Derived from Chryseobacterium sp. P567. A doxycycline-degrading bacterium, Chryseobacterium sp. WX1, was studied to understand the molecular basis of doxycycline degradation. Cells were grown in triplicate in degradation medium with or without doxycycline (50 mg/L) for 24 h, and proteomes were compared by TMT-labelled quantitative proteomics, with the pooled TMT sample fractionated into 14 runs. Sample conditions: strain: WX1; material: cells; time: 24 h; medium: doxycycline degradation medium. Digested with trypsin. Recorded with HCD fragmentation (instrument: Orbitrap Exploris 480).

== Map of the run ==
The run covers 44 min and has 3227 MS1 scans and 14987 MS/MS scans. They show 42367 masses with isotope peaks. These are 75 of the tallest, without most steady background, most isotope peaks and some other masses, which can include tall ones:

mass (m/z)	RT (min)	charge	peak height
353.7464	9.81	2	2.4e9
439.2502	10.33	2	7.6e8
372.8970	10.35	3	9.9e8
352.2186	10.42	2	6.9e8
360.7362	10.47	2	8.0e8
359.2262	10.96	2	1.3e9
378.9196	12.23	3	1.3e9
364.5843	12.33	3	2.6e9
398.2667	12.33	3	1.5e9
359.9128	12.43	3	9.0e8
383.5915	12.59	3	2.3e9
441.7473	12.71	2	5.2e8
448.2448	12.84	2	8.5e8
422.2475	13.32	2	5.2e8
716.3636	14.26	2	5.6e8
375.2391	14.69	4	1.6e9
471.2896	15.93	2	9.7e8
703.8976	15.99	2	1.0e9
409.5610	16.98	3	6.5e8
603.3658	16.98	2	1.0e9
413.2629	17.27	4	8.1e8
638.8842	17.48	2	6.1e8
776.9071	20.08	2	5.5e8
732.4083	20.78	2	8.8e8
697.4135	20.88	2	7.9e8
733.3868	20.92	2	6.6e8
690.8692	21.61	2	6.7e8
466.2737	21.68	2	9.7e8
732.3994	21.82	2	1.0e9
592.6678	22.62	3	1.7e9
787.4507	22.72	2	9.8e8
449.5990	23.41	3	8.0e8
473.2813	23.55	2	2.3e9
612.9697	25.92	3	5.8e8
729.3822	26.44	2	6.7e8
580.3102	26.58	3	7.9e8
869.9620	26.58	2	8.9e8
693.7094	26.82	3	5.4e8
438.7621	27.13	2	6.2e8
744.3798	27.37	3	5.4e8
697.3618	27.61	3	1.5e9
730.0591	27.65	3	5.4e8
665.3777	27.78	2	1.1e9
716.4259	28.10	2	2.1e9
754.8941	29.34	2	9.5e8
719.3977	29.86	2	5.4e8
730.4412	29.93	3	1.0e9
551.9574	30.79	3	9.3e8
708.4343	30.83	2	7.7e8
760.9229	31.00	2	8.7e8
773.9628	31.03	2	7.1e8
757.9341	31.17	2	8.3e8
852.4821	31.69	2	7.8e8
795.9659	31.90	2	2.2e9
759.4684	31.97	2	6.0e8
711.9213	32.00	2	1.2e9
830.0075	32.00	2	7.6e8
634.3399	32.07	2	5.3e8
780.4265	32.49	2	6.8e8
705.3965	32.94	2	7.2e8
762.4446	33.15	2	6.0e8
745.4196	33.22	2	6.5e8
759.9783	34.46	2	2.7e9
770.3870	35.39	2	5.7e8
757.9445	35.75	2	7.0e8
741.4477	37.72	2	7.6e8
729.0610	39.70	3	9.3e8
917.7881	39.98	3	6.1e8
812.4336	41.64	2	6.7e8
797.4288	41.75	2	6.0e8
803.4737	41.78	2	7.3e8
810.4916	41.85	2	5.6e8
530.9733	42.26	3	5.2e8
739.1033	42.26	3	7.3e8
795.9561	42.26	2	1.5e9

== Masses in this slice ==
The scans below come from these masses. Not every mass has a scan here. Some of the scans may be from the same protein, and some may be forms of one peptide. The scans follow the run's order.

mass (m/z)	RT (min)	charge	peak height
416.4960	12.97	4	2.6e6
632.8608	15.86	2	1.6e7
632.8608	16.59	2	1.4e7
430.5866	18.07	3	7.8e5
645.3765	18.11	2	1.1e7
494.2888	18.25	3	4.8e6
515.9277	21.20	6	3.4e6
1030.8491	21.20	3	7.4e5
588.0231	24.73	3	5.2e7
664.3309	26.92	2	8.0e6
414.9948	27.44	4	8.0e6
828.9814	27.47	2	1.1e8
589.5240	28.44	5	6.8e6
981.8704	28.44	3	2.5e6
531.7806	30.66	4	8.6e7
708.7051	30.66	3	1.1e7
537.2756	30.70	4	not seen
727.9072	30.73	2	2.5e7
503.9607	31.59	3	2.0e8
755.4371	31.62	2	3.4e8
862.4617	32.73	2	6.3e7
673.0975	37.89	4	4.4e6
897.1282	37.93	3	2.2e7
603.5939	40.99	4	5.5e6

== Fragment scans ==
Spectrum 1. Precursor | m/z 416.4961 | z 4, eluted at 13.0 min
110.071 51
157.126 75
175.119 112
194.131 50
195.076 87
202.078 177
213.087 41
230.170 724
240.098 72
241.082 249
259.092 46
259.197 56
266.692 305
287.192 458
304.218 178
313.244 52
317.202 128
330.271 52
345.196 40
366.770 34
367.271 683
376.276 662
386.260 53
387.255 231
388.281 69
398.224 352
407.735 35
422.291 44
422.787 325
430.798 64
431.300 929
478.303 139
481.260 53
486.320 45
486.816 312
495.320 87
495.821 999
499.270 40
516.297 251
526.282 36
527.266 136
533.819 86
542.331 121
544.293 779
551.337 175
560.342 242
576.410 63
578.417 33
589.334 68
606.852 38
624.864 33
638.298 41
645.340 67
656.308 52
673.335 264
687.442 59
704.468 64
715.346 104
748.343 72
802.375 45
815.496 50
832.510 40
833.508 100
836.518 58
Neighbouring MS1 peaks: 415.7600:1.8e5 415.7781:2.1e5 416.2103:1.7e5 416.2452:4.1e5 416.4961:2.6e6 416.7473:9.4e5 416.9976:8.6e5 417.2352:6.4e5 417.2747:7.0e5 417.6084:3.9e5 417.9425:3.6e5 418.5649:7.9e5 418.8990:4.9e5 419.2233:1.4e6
Fragment matches: 495.821 (y4++), 431.300 (y3++), 544.293 (b3+), 230.170 (whole tag), 367.271 (y2++), 376.276 (y1+), 287.192 (b1+), 398.224 (b2-NH3+), 422.787 (y3-NH3++), 486.816 (y4-H2O++), 673.335 (b4+), 516.297 (a3+), 241.082 (int. EE-H2O), 560.342 (y5++), 387.255 (a2+), 551.337 (y5-H2O++), 527.266 (b3-NH3+), 645.340 (a4+), 259.197 (a1+), 656.308 (b4-NH3+), 259.092 (int. EE), 486.320 (int. QK[+229.1629]), 802.375 (b5+), 526.282 (b3-H2O+), 624.864 (y6++)
Top hit: [+229.1629]-GQEEEQK[+229.1629]K[+229.1629]
Probability correct: 99%
Other contenders: none in contention
Source protein: DUF349 domain-containing protein (EU348_14245, A0A411DPI9, Chryseobacterium indologenes)

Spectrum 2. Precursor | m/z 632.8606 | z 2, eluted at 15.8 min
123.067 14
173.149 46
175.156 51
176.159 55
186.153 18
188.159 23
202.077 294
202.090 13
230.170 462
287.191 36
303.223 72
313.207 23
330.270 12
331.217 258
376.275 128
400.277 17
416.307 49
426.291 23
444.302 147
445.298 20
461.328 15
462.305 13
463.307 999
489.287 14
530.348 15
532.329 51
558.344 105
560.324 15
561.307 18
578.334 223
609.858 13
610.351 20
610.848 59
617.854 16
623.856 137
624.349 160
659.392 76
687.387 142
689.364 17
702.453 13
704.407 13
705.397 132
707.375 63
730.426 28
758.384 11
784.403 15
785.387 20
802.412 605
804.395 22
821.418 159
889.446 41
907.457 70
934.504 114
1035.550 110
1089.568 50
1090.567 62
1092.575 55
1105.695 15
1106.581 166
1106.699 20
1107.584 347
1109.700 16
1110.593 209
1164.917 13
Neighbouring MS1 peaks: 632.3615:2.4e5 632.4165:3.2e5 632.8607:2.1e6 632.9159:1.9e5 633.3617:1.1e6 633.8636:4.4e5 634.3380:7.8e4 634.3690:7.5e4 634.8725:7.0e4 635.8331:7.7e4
Fragment matches: 463.307 (y2+), 802.412 (b5+), 230.170 (whole tag), 331.217 (b1+), 578.334 (y3+), 624.349 (prec-NH3++), 821.418 (y5+), 444.302 (b2+), 687.387 (b4+), 623.856 (prec-H2O++), 376.275 (y1+), 934.504 (y6+), 558.344 (b3+), 659.392 (a4+), 303.223 (a1+), 707.375 (y4+), 416.307 (a2+), 889.446 (b6+), 426.291 (b2-H2O+), 804.395 (y5-NH3+), 445.298 (y2-H2O+), 785.387 (b5-NH3+), 561.307 (y3-NH3+), 689.364 (y4-H2O+), 530.348 (a3+), 560.324 (y3-H2O+), 784.403 (b5-H2O+)
Top hit: [+229.1629]-TINEN[+0.9840]SK[+229.1629]
Probability correct: 99%
Other contenders: none in contention
Source protein: Glutamine--fructose-6-phosphate aminotransferase [isomerizing] (glmS, A0A411DPV4, Chryseobacterium indologenes)

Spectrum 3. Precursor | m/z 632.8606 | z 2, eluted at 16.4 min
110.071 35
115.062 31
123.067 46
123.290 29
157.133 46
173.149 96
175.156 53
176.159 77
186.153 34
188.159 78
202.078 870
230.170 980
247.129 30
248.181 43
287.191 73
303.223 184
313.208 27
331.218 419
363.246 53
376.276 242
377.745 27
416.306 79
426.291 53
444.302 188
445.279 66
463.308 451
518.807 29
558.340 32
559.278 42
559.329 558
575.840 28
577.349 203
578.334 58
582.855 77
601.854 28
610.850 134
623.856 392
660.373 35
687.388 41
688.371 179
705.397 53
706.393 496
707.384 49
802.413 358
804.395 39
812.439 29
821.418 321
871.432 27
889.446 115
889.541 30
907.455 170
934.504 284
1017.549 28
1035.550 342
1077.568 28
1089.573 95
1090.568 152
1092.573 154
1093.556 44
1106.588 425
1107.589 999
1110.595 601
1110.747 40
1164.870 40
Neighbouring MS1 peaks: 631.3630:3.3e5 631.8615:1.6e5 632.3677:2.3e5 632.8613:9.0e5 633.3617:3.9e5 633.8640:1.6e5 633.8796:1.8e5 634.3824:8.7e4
Same precursor as scan 2. A modification may sit on another residue here, which would move the fragments between the two sites. Recurring here: that scan's b1+, b2+, b5+, b6+, y1+, y2+, y5+ and y6+.
Fragment matches: 230.170 (whole tag), 559.329 (b3+), 706.393 (y4+), 463.308 (y2+), 331.218 (b1+), 623.856 (prec-H2O++), 802.413 (b5+), 821.418 (y5+), 934.504 (y6+), 376.276 (y1+), 577.349 (y3+), 444.302 (b2+), 303.223 (a1+), 688.371 (b4+), 889.446 (b6+), 416.306 (a2+), 426.291 (b2-H2O+), 804.395 (y5-NH3+), 660.373 (a4+), 871.432 (b6-H2O+)
Top hit: [+229.1629]-TIN[+0.9840]ENSK[+229.1629]
Probability correct: 85%
Other contenders: [+229.1629]-TINEN[+0.9840]SK[+229.1629] [15%]
The doubt is over which residue is modified.
Source protein: Glutamine--fructose-6-phosphate aminotransferase [isomerizing] (glmS, A0A411DPV4, Chryseobacterium indologenes)

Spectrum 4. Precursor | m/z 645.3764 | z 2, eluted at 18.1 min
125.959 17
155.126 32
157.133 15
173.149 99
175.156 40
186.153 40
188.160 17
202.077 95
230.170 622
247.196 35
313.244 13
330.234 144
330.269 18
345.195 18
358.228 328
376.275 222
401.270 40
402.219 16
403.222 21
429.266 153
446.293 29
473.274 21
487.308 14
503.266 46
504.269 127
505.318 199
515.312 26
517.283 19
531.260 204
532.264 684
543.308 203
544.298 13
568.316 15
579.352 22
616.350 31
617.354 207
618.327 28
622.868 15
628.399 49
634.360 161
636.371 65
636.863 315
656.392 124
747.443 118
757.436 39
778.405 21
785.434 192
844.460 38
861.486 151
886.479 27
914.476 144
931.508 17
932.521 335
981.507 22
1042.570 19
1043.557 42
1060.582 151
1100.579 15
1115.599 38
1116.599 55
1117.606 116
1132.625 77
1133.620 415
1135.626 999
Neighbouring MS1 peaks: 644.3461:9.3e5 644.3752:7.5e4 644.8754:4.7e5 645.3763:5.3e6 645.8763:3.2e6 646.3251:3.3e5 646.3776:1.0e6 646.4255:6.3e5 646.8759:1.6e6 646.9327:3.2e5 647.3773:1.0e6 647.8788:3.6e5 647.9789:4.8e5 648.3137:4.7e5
Fragment matches: 230.170 (whole tag), 932.521 (y6+), 358.228 (b1+), 636.863 (prec-NH3++), 376.275 (y1+), 543.308 (b3+), 505.318 (y2+), 785.434 (b5+), 634.360 (y3+), 429.266 (b2+), 861.486 (y5+), 914.476 (b6+), 330.234 (a1+), 656.392 (b4+), 747.443 (y4+), 636.371 (prec-H2O++), 628.399 (a4+), 401.270 (a2+), 757.436 (a5+), 844.460 (y5-NH3+), 616.350 (y3-H2O+), 886.479 (a6+), 515.312 (a3+), 487.308 (y2-H2O+)
Top hit: [+229.1629]-QANLEEK[+229.1629]
Probability correct: 99%
Other contenders: none in contention
Source protein: DUF349 domain-containing protein (EU348_14245, A0A411DPI9, Chryseobacterium indologenes)

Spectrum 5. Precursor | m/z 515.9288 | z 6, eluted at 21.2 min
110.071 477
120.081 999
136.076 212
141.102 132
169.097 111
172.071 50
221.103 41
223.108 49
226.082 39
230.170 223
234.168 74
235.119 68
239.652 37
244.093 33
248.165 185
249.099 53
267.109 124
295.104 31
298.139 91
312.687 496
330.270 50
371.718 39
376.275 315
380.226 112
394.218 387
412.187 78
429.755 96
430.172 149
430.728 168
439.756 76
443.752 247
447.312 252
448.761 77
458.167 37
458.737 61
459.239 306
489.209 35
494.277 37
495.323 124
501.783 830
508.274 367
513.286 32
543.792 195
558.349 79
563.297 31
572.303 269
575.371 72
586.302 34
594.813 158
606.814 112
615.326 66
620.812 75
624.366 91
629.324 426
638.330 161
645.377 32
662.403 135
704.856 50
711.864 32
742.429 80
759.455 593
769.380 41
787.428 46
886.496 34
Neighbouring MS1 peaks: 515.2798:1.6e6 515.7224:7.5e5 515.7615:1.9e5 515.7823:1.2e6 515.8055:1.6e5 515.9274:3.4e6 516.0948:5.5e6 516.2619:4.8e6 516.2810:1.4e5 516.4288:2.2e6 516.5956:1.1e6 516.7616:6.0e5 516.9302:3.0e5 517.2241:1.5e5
Fragment matches: 120.081 (immonium F), 759.455 (y5+), 312.687 (b3++), 110.071 (immonium H), 629.324 (b9++), 394.218 (b4++), 508.274 (b6++), 376.275 (y1+), 572.303 (b8++), 447.312 (y2+), 443.752 (b5++), 230.170 (whole tag), 136.076 (immonium Y), 543.792 (b7++), 248.165 (b2++), 638.330 (y9++), 594.813 (y8++), 430.172 (int. HEY), 662.403 (y4+), 141.102 (int. PA-CO), 267.109 (int. HE), 495.323 (b2+), 169.097 (int. PA), 298.139 (int. PAE), 624.366 (b3+), 742.429 (y5-NH3+), 558.349 (y3-NH3+), 448.761 (y6++), 439.756 (y6-H2O++), 620.812 (b9-NH3++), 575.371 (y3+), 235.119 (int. HP), 249.099 (int. HE-H2O), 704.856 (b11-NH3++), 172.071 (int. GN), 330.270 (a1+), 787.428 (b4+), 769.380 (b12-NH3++), 226.082 (int. EN-H2O), 371.718 (y5-NH3++), 239.652 (b2-NH3++), 886.496 (b5+), 586.302 (y8-NH3++), 244.093 (int. EN), 513.286 (y7++), 645.377 (y4-NH3+), 711.864 (y10++), 563.297 (b8-H2O++)
Top hit: [+229.1629]-KHEYVEAGNPAENFSYEHPSQAK[+229.1629]
Probability correct: 95%
Other contenders: none in contention
Source protein: DUF349 domain-containing protein (EU348_14245, A0A411DPI9, Chryseobacterium indologenes)

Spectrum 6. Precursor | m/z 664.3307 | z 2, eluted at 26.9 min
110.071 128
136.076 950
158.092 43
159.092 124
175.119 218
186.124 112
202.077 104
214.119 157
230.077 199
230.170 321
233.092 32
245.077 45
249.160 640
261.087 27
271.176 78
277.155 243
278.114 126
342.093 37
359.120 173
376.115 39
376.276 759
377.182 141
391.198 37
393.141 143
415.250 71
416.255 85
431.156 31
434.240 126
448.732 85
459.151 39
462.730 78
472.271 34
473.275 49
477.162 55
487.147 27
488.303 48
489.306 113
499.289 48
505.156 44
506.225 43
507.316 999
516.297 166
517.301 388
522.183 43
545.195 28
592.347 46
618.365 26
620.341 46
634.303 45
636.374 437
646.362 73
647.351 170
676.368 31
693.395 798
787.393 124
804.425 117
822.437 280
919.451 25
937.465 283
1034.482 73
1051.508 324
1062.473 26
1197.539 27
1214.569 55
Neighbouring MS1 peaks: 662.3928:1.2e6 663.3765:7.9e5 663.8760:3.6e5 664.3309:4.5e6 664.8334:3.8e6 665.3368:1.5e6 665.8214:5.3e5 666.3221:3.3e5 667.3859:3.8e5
Fragment matches: 507.316 (y2+), 136.076 (immonium Y), 693.395 (y3+), 376.276 (y1+), 249.160 (a2+), 1051.508 (y6+), 230.170 (whole tag), 937.465 (y5+), 822.437 (y4+), 277.155 (b2+), 230.077 (int. ND), 359.120 (int. NDE), 393.141 (int. YND), 278.114 (int. YN), 159.092 (immonium W), 804.425 (y4-H2O+), 489.306 (y2-H2O+), 1034.482 (y6-NH3+), 1214.569 (y7+), 245.077 (int. DE), 522.183 (int. YNDE), 506.225 (b4+), 391.198 (b3+), 676.368 (y3-NH3+), 431.156 (int. DEW), 545.195 (int. NDEW), 1197.539 (y7-NH3+), 919.451 (y5-H2O+)
Top hit: IYNDEWMK[+229.1629]
Probability correct: 99%
Other contenders: none in contention
Source protein: Cystathionine beta-synthase (AOB46_21330, A0A0N0ZVR1, Chryseobacterium indologenes)

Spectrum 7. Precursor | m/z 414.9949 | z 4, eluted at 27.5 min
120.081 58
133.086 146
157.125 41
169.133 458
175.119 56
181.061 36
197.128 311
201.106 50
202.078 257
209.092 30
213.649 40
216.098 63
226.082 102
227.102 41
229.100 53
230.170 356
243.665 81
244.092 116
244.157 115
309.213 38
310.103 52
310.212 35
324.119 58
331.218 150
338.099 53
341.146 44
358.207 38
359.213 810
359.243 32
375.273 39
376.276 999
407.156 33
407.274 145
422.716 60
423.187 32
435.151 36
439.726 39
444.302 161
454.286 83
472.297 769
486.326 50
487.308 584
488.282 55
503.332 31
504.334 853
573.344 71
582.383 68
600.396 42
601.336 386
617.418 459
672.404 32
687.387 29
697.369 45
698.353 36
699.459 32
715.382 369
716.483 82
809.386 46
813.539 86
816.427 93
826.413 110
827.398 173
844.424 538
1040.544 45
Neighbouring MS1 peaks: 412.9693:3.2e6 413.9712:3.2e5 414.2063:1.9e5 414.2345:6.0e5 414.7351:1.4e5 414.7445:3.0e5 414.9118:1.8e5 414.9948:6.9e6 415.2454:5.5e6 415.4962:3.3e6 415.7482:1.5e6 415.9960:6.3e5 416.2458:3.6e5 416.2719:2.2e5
Fragment matches: 376.276 (y1+), 504.334 (y2+), 359.213 (b1+), 472.297 (b2+), 487.308 (y2-NH3+), 844.424 (b5+), 617.418 (y3+), 169.133 (int. PV-CO), 601.336 (b3+), 715.382 (b4+), 230.170 (whole tag), 197.128 (int. PV), 827.398 (b5-NH3+), 444.302 (a2+), 331.218 (a1+), 407.274 (y5++), 244.092 (int. EN), 244.157 (y2-NH3++), 826.413 (b5-H2O+), 226.082 (int. EN-H2O), 816.427 (a5+), 813.539 (y5+), 454.286 (b2-H2O+), 716.483 (y4+), 573.344 (a3+), 216.098 (int. EN-CO), 486.326 (y2-H2O+), 1040.544 (b7+), 697.369 (b4-H2O+), 341.146 (int. NEP), 600.396 (y3-NH3+), 227.102 (int. EP), 309.213 (y3++), 698.353 (b4-NH3+), 310.212 (int. PVI), 699.459 (y4-NH3+), 209.092 (int. EP-H2O), 687.387 (a4+)
Top hit: [+229.1629]-ELENEPVIQK[+229.1629]
Probability correct: 99%
Other contenders: none in contention
Source protein: DUF349 domain-containing protein (EU348_14245, A0A411DPI9, Chryseobacterium indologenes)

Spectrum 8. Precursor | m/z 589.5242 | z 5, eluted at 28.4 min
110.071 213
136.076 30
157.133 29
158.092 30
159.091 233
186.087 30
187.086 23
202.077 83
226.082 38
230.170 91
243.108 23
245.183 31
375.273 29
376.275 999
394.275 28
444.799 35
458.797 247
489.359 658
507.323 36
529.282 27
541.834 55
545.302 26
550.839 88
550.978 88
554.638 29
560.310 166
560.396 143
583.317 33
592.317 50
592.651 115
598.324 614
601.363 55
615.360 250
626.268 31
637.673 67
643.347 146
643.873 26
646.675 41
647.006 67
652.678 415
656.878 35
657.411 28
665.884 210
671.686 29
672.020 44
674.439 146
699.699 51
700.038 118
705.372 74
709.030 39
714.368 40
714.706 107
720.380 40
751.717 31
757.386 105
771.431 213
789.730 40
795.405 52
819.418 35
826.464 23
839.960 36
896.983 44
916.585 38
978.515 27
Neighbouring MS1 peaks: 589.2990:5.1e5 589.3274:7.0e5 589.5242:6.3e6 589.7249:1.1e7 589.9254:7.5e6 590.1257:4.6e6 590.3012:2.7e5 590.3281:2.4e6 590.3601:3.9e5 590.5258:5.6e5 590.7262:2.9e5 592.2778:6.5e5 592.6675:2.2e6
Fragment matches: 376.275 (y1+), 489.359 (y2+), 598.324 (b12+++), 652.678 (b13+++), 615.360 (b7++), 458.797 (b4++), 159.091 (immonium W), 771.431 (b10++), 110.071 (immonium H), 665.884 (b8++), 560.310 (b11+++), 674.439 (y4+), 560.396 (y3+), 714.706 (b14+++), 757.386 (b15+++), 230.170 (whole tag), 550.839 (b6++), 541.834 (b6-H2O++), 795.405 (b16+++), 896.983 (b12++), 916.585 (b4+), 507.323 (b5++), 839.960 (b11++), 656.878 (b8-H2O++), 245.183 (y2++), 626.268 (int. PNHNY), 136.076 (immonium Y), 186.087 (int. NA), 158.092 (int. NA-CO), 394.275 (b3++), 657.411 (y4-NH3+), 978.515 (b13++), 243.108 (int. QN)
Top hit: [+229.1629]-K[+229.1629]LSEPSETPNHNYWQNAIK[+229.1629]
Probability correct: 99%
Other contenders: none in contention
Source protein: DUF349 domain-containing protein (EU348_14245, A0A411DPI9, Chryseobacterium indologenes)

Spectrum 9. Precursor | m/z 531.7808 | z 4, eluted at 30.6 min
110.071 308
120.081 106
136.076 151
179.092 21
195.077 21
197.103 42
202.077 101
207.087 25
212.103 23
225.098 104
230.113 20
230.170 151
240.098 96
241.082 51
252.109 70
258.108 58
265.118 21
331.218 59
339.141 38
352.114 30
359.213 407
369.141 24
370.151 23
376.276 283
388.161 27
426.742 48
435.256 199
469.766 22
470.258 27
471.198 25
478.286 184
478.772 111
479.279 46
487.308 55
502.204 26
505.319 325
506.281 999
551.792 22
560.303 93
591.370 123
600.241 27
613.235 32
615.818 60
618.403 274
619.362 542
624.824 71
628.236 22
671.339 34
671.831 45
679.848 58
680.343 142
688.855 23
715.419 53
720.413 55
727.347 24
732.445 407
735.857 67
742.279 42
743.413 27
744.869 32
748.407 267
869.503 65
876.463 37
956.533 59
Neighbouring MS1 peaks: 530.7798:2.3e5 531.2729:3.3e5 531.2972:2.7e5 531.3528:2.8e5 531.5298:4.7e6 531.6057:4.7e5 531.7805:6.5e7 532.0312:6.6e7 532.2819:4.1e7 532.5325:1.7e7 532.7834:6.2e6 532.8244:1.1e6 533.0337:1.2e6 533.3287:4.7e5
Fragment matches: 506.281 (b2+), 619.362 (b3+), 732.445 (y4+), 359.213 (b1+), 505.319 (y2+), 110.071 (immonium H), 376.276 (y1+), 618.403 (y3+), 748.407 (b4+), 435.256 (y5++), 478.286 (a2+), 230.170 (whole tag), 136.076 (immonium Y), 680.343 (y9-NH3++), 591.370 (a3+), 478.772 (y6++), 120.081 (immonium F), 225.098 (int. SH), 240.098 (int. EQ-H2O), 560.303 (y7++), 624.824 (y8++), 252.109 (int. HN), 869.503 (y5+), 615.818 (y8-H2O++), 331.218 (a1+), 956.533 (y6+), 258.108 (int. EQ), 679.848 (y9-H2O++), 487.308 (y2-H2O+), 720.413 (a4+), 715.419 (y4-NH3+), 426.742 (y5-NH3++), 197.103 (int. SH-CO), 339.141 (int. SHN), 876.463 (b5+), 744.869 (y10-NH3++), 388.161 (int. YSH), 470.258 (y6-NH3++), 502.204 (int. YSHN), 207.087 (int. SH-H2O), 688.855 (y9++), 370.151 (int. YSH-H2O), 469.766 (y6-H2O++), 551.792 (y7-NH3++), 230.113 (int. EQ-CO)
Top hit: [+229.1629]-EFLEQEYSHNLEK[+229.1629]
Probability correct: 99%
Other contenders: none in contention
Source protein: DUF349 domain-containing protein (EU348_14245, A0A411DPI9, Chryseobacterium indologenes)

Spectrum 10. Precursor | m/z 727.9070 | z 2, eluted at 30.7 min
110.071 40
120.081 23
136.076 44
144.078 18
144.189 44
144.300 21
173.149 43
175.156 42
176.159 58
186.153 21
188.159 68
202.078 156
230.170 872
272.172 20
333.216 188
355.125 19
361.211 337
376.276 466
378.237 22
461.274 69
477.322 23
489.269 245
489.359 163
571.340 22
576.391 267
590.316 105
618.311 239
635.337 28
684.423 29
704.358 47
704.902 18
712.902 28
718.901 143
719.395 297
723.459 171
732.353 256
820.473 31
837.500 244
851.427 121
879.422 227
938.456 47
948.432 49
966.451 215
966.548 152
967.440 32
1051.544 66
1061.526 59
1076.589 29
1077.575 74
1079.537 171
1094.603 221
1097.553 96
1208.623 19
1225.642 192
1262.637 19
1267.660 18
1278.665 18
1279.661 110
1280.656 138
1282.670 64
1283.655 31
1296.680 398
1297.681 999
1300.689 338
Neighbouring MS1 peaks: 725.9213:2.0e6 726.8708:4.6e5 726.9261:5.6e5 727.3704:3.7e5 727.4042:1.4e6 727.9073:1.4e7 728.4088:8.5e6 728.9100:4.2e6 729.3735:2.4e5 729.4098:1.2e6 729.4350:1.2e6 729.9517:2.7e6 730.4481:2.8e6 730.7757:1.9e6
Fragment matches: 230.170 (whole tag), 376.276 (y1+), 361.211 (b1+), 719.395 (prec-NH3++), 576.391 (y3+), 732.353 (b4+), 489.269 (b2+), 837.500 (y5+), 618.311 (b3+), 879.422 (b5+), 1094.603 (y7+), 966.451 (b6+), 333.216 (a1+), 723.459 (y4+), 1079.537 (b7+), 489.359 (y2+), 966.548 (y6+), 718.901 (prec-H2O++), 851.427 (a5+), 590.316 (a3+), 1077.575 (y7-NH3+), 461.274 (a2+), 1051.544 (a7+), 1061.526 (b7-H2O+), 938.456 (a6+), 704.358 (a4+), 820.473 (y5-NH3+), 1076.589 (y7-H2O+), 120.081 (immonium F)
Top hit: [+229.1629]-MQENFSLK[+229.1629]
Probability correct: 99%
Other contenders: none in contention
Source protein: UDP-N-acetylenolpyruvoylglucosamine reductase (murB, A0A411DK65, Chryseobacterium indologenes)

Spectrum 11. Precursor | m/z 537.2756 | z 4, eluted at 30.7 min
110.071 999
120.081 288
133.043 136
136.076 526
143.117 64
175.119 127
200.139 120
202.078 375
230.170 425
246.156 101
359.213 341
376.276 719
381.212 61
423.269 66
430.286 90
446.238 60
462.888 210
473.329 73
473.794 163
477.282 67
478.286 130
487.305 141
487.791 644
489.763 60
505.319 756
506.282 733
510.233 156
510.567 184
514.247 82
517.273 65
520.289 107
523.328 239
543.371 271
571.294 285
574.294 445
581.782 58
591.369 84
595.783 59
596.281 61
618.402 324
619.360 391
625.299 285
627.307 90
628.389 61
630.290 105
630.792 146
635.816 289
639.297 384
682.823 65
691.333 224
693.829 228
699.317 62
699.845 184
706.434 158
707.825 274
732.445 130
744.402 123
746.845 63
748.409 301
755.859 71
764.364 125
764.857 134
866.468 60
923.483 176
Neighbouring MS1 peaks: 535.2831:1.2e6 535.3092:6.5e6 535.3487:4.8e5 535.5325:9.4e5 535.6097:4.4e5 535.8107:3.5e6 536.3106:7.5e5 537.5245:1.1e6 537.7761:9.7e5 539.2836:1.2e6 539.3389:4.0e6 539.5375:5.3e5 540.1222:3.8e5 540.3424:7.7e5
Fragment matches: none
Top hit: no peptide assigned

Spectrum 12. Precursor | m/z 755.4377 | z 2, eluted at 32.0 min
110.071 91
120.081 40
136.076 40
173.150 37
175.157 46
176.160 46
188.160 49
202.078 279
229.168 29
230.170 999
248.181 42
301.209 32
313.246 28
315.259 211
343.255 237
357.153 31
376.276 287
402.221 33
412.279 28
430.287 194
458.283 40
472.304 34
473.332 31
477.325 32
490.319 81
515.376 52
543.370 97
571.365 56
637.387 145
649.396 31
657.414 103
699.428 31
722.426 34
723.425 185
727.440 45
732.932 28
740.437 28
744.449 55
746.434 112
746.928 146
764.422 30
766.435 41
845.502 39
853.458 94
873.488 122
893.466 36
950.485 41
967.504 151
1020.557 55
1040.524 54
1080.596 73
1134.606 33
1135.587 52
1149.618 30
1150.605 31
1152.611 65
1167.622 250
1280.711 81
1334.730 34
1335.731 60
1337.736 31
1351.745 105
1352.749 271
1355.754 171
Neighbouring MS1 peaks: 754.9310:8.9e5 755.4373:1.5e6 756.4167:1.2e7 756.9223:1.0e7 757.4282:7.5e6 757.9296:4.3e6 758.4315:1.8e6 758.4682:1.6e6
Fragment matches: 230.170 (whole tag), 376.276 (y1+), 1167.622 (y8+), 343.255 (b1+), 315.259 (a1+), 430.287 (b2+), 967.504 (y6+), 746.928 (prec-NH3++), 637.387 (y3+), 873.488 (b6+), 746.434 (prec-H2O++), 657.414 (b4+), 543.370 (b3+), 853.458 (y5+), 490.319 (y2+), 1080.596 (y7+), 1020.557 (b7+), 744.449 (b5+), 515.376 (a3+), 766.435 (y4+), 950.485 (y6-NH3+), 120.081 (immonium F), 1134.606 (b8+), 1150.605 (y8-NH3+), 1149.618 (y8-H2O+), 412.279 (b2-H2O+)
Top hit: [+229.1629]-ISINSEFNK[+229.1629]
Probability correct: 99%
Other contenders: none in contention
Source protein: DUF349 domain-containing protein (EU348_14245, A0A411DPI9, Chryseobacterium indologenes)

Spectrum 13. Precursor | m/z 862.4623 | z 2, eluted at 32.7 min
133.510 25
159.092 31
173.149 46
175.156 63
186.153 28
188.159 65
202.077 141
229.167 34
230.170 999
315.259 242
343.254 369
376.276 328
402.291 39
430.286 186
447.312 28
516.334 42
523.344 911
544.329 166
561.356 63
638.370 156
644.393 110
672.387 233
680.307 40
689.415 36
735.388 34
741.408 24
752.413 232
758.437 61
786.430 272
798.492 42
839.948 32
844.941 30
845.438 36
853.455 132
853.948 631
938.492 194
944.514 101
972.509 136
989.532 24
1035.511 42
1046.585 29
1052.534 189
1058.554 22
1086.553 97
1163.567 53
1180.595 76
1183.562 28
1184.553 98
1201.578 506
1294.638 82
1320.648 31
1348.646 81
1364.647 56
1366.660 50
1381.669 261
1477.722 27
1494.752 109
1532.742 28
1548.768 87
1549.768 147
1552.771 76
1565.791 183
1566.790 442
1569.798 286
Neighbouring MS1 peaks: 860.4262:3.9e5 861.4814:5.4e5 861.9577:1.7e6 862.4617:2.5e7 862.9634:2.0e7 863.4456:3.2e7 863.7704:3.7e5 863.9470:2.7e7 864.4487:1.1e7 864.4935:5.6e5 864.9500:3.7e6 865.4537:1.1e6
Fragment matches: 230.170 (whole tag), 523.344 (y2+), 853.948 (prec-NH3++), 1201.578 (b8+), 343.254 (b1+), 376.276 (y1+), 786.430 (b5+), 1381.669 (y9+), 315.259 (a1+), 672.387 (b4+), 752.413 (y4+), 938.492 (y5+), 1052.534 (y6+), 430.286 (b2+), 544.329 (b3+), 638.370 (y3+), 972.509 (b6+), 853.455 (prec-H2O++), 644.393 (a4+), 944.514 (a6+), 1184.553 (b8-NH3+), 1086.553 (b7+), 1294.638 (y8+), 1348.646 (b9+), 1180.595 (y7+), 758.437 (a5+), 1364.647 (y9-NH3+), 1163.567 (y7-NH3+), 516.334 (a3+), 1035.511 (y6-NH3+), 402.291 (a2+), 735.388 (y4-NH3+), 159.092 (immonium W), 1320.648 (a9+), 1183.562 (b8-H2O+), 1058.554 (a7+)
Top hit: [+229.1629]-LSNQNWNDFK[+229.1629]
Probability correct: 99%
Other contenders: none in contention
Source protein: DUF349 domain-containing protein (EU348_14245, A0A411DPI9, Chryseobacterium indologenes)

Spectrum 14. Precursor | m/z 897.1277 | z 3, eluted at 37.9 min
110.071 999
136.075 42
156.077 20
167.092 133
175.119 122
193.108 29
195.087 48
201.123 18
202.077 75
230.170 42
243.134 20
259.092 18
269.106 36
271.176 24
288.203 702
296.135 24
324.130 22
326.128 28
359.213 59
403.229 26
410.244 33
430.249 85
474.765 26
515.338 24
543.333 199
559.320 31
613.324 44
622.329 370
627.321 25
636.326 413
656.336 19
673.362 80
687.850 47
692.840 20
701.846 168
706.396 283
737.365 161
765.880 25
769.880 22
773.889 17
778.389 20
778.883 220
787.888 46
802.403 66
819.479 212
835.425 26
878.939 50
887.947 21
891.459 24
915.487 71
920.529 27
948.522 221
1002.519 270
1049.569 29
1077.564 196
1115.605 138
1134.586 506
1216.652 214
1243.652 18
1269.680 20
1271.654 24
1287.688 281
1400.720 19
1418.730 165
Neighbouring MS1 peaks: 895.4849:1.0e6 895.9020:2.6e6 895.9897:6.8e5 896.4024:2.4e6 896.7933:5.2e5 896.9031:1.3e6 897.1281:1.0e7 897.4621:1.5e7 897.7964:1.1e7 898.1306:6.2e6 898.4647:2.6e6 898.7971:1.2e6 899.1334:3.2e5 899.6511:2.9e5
Fragment matches: 110.071 (immonium H), 288.203 (y2+), 1134.586 (b8+), 636.326 (b9++), 706.396 (b4+), 1287.688 (y12+), 1002.519 (y9+), 948.522 (b6+), 778.883 (b12-H2O++), 1216.652 (y11+), 819.479 (b5+), 543.333 (b3+), 1077.564 (b7+), 701.846 (b10++), 1418.730 (y13+), 737.365 (b11++), 1115.605 (y10+), 167.092 (int. GH-CO), 175.119 (y1+), 430.249 (b2+), 673.362 (y6+), 915.487 (y8+), 802.403 (y7+), 359.213 (b1+), 878.939 (b14-H2O++), 195.087 (int. GH), 787.888 (b12++), 230.170 (whole tag), 136.075 (immonium Y), 269.106 (int. HM), 559.320 (y5+), 1049.569 (a7+), 326.128 (int. GHM), 920.529 (a6+), 403.229 (y3+), 835.425 (b13-H2O++), 627.321 (b9-H2O++), 891.459 (prec-NH3+++), 271.176 (y2-NH3+), 515.338 (a3+), 1271.654 (b9+), 324.130 (int. EGH), 769.880 (y14-NH3++), 887.947 (b14++), 692.840 (b10-H2O++), 1269.680 (y12-H2O+), 243.134 (int. LE), 656.336 (y6-NH3+), 1400.720 (y13-H2O+), 1243.652 (a9+), 259.092 (int. EE), 201.123 (int. IS)
Top hit: [+229.1629]-EAIYLEEGHMATISLENGVDIR
Probability correct: 99%
Other contenders: none in contention
Source protein: Glutamine--fructose-6-phosphate aminotransferase [isomerizing] (glmS, A0A411DPV4, Chryseobacterium indologenes)

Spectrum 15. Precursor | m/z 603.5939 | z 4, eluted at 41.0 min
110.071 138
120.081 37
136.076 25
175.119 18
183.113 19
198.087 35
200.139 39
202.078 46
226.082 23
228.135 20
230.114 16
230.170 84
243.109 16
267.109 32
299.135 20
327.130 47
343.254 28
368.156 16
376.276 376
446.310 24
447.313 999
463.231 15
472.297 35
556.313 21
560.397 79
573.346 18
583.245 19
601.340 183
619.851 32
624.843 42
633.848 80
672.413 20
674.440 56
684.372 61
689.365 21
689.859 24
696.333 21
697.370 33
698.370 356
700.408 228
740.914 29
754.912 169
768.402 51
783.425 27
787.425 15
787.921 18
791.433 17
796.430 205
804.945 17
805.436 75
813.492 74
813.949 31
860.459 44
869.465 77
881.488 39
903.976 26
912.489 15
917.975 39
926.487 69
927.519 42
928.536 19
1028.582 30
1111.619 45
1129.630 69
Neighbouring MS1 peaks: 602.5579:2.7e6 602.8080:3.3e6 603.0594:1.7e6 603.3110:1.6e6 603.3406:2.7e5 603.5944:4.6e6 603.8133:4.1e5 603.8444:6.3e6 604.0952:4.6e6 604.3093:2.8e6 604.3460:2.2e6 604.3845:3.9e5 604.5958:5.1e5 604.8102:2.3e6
Fragment matches: none
Top hit: no confident match

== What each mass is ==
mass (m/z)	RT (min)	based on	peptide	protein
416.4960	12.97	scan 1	[+229.1629]-GQEEEQK[+229.1629]K[+229.1629]	DUF349 domain-containing protein (A0A411DPI9)
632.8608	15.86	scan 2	[+229.1629]-TINEN[+0.9840]SK[+229.1629]	glmS
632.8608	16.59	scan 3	[+229.1629]-TIN[+0.9840]ENSK[+229.1629] (site uncertain)	glmS
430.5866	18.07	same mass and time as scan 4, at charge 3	[+229.1629]-QANLEEK[+229.1629]	DUF349 domain-containing protein (A0A411DPI9)
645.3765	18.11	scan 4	[+229.1629]-QANLEEK[+229.1629]	DUF349 domain-containing protein (A0A411DPI9)
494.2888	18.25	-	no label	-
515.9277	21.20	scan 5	[+229.1629]-KHEYVEAGNPAENFSYEHPSQAK[+229.1629]	DUF349 domain-containing protein (A0A411DPI9)
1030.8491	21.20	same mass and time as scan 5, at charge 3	[+229.1629]-KHEYVEAGNPAENFSYEHPSQAK[+229.1629]	DUF349 domain-containing protein (A0A411DPI9)
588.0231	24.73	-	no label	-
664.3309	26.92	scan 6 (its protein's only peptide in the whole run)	IYNDEWMK[+229.1629]	Cystathionine beta-synthase (A0A0N0ZVR1) (rests on one peptide)
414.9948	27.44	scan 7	[+229.1629]-ELENEPVIQK[+229.1629]	DUF349 domain-containing protein (A0A411DPI9)
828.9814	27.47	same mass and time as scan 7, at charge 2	[+229.1629]-ELENEPVIQK[+229.1629]	DUF349 domain-containing protein (A0A411DPI9)
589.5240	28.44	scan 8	[+229.1629]-K[+229.1629]LSEPSETPNHNYWQNAIK[+229.1629]	DUF349 domain-containing protein (A0A411DPI9)
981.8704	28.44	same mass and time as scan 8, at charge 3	[+229.1629]-K[+229.1629]LSEPSETPNHNYWQNAIK[+229.1629]	DUF349 domain-containing protein (A0A411DPI9)
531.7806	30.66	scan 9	[+229.1629]-EFLEQEYSHNLEK[+229.1629]	DUF349 domain-containing protein (A0A411DPI9)
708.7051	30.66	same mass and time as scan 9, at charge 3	[+229.1629]-EFLEQEYSHNLEK[+229.1629]	DUF349 domain-containing protein (A0A411DPI9)
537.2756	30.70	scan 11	no label	-
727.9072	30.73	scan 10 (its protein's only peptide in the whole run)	[+229.1629]-MQENFSLK[+229.1629]	murB (rests on one peptide)
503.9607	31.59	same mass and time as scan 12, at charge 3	[+229.1629]-ISINSEFNK[+229.1629]	DUF349 domain-containing protein (A0A411DPI9)
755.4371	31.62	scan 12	[+229.1629]-ISINSEFNK[+229.1629]	DUF349 domain-containing protein (A0A411DPI9)
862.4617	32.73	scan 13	[+229.1629]-LSNQNWNDFK[+229.1629]	DUF349 domain-containing protein (A0A411DPI9)
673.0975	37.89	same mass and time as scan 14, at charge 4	[+229.1629]-EAIYLEEGHMATISLENGVDIR	glmS
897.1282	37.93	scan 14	[+229.1629]-EAIYLEEGHMATISLENGVDIR	glmS
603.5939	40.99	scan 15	no label	-

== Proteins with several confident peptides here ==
- Scans 1, 4, 5, 7, 8, 9, 12 and 13: 8 peptides of DUF349 domain-containing protein (EU348_14245, A0A411DPI9, Chryseobacterium indologenes). These scans cover residues 93-115, 133-140, 210-222, 232-241, 310-328, 347-356, 378-384 and 499-507 of its 599 residues.
- Scans 2, 3 and 14: 2 peptides of Glutamine--fructose-6-phosphate aminotransferase [isomerizing] (glmS, A0A411DPV4, Chryseobacterium indologenes). These scans cover residues 207-235 of its 617 residues.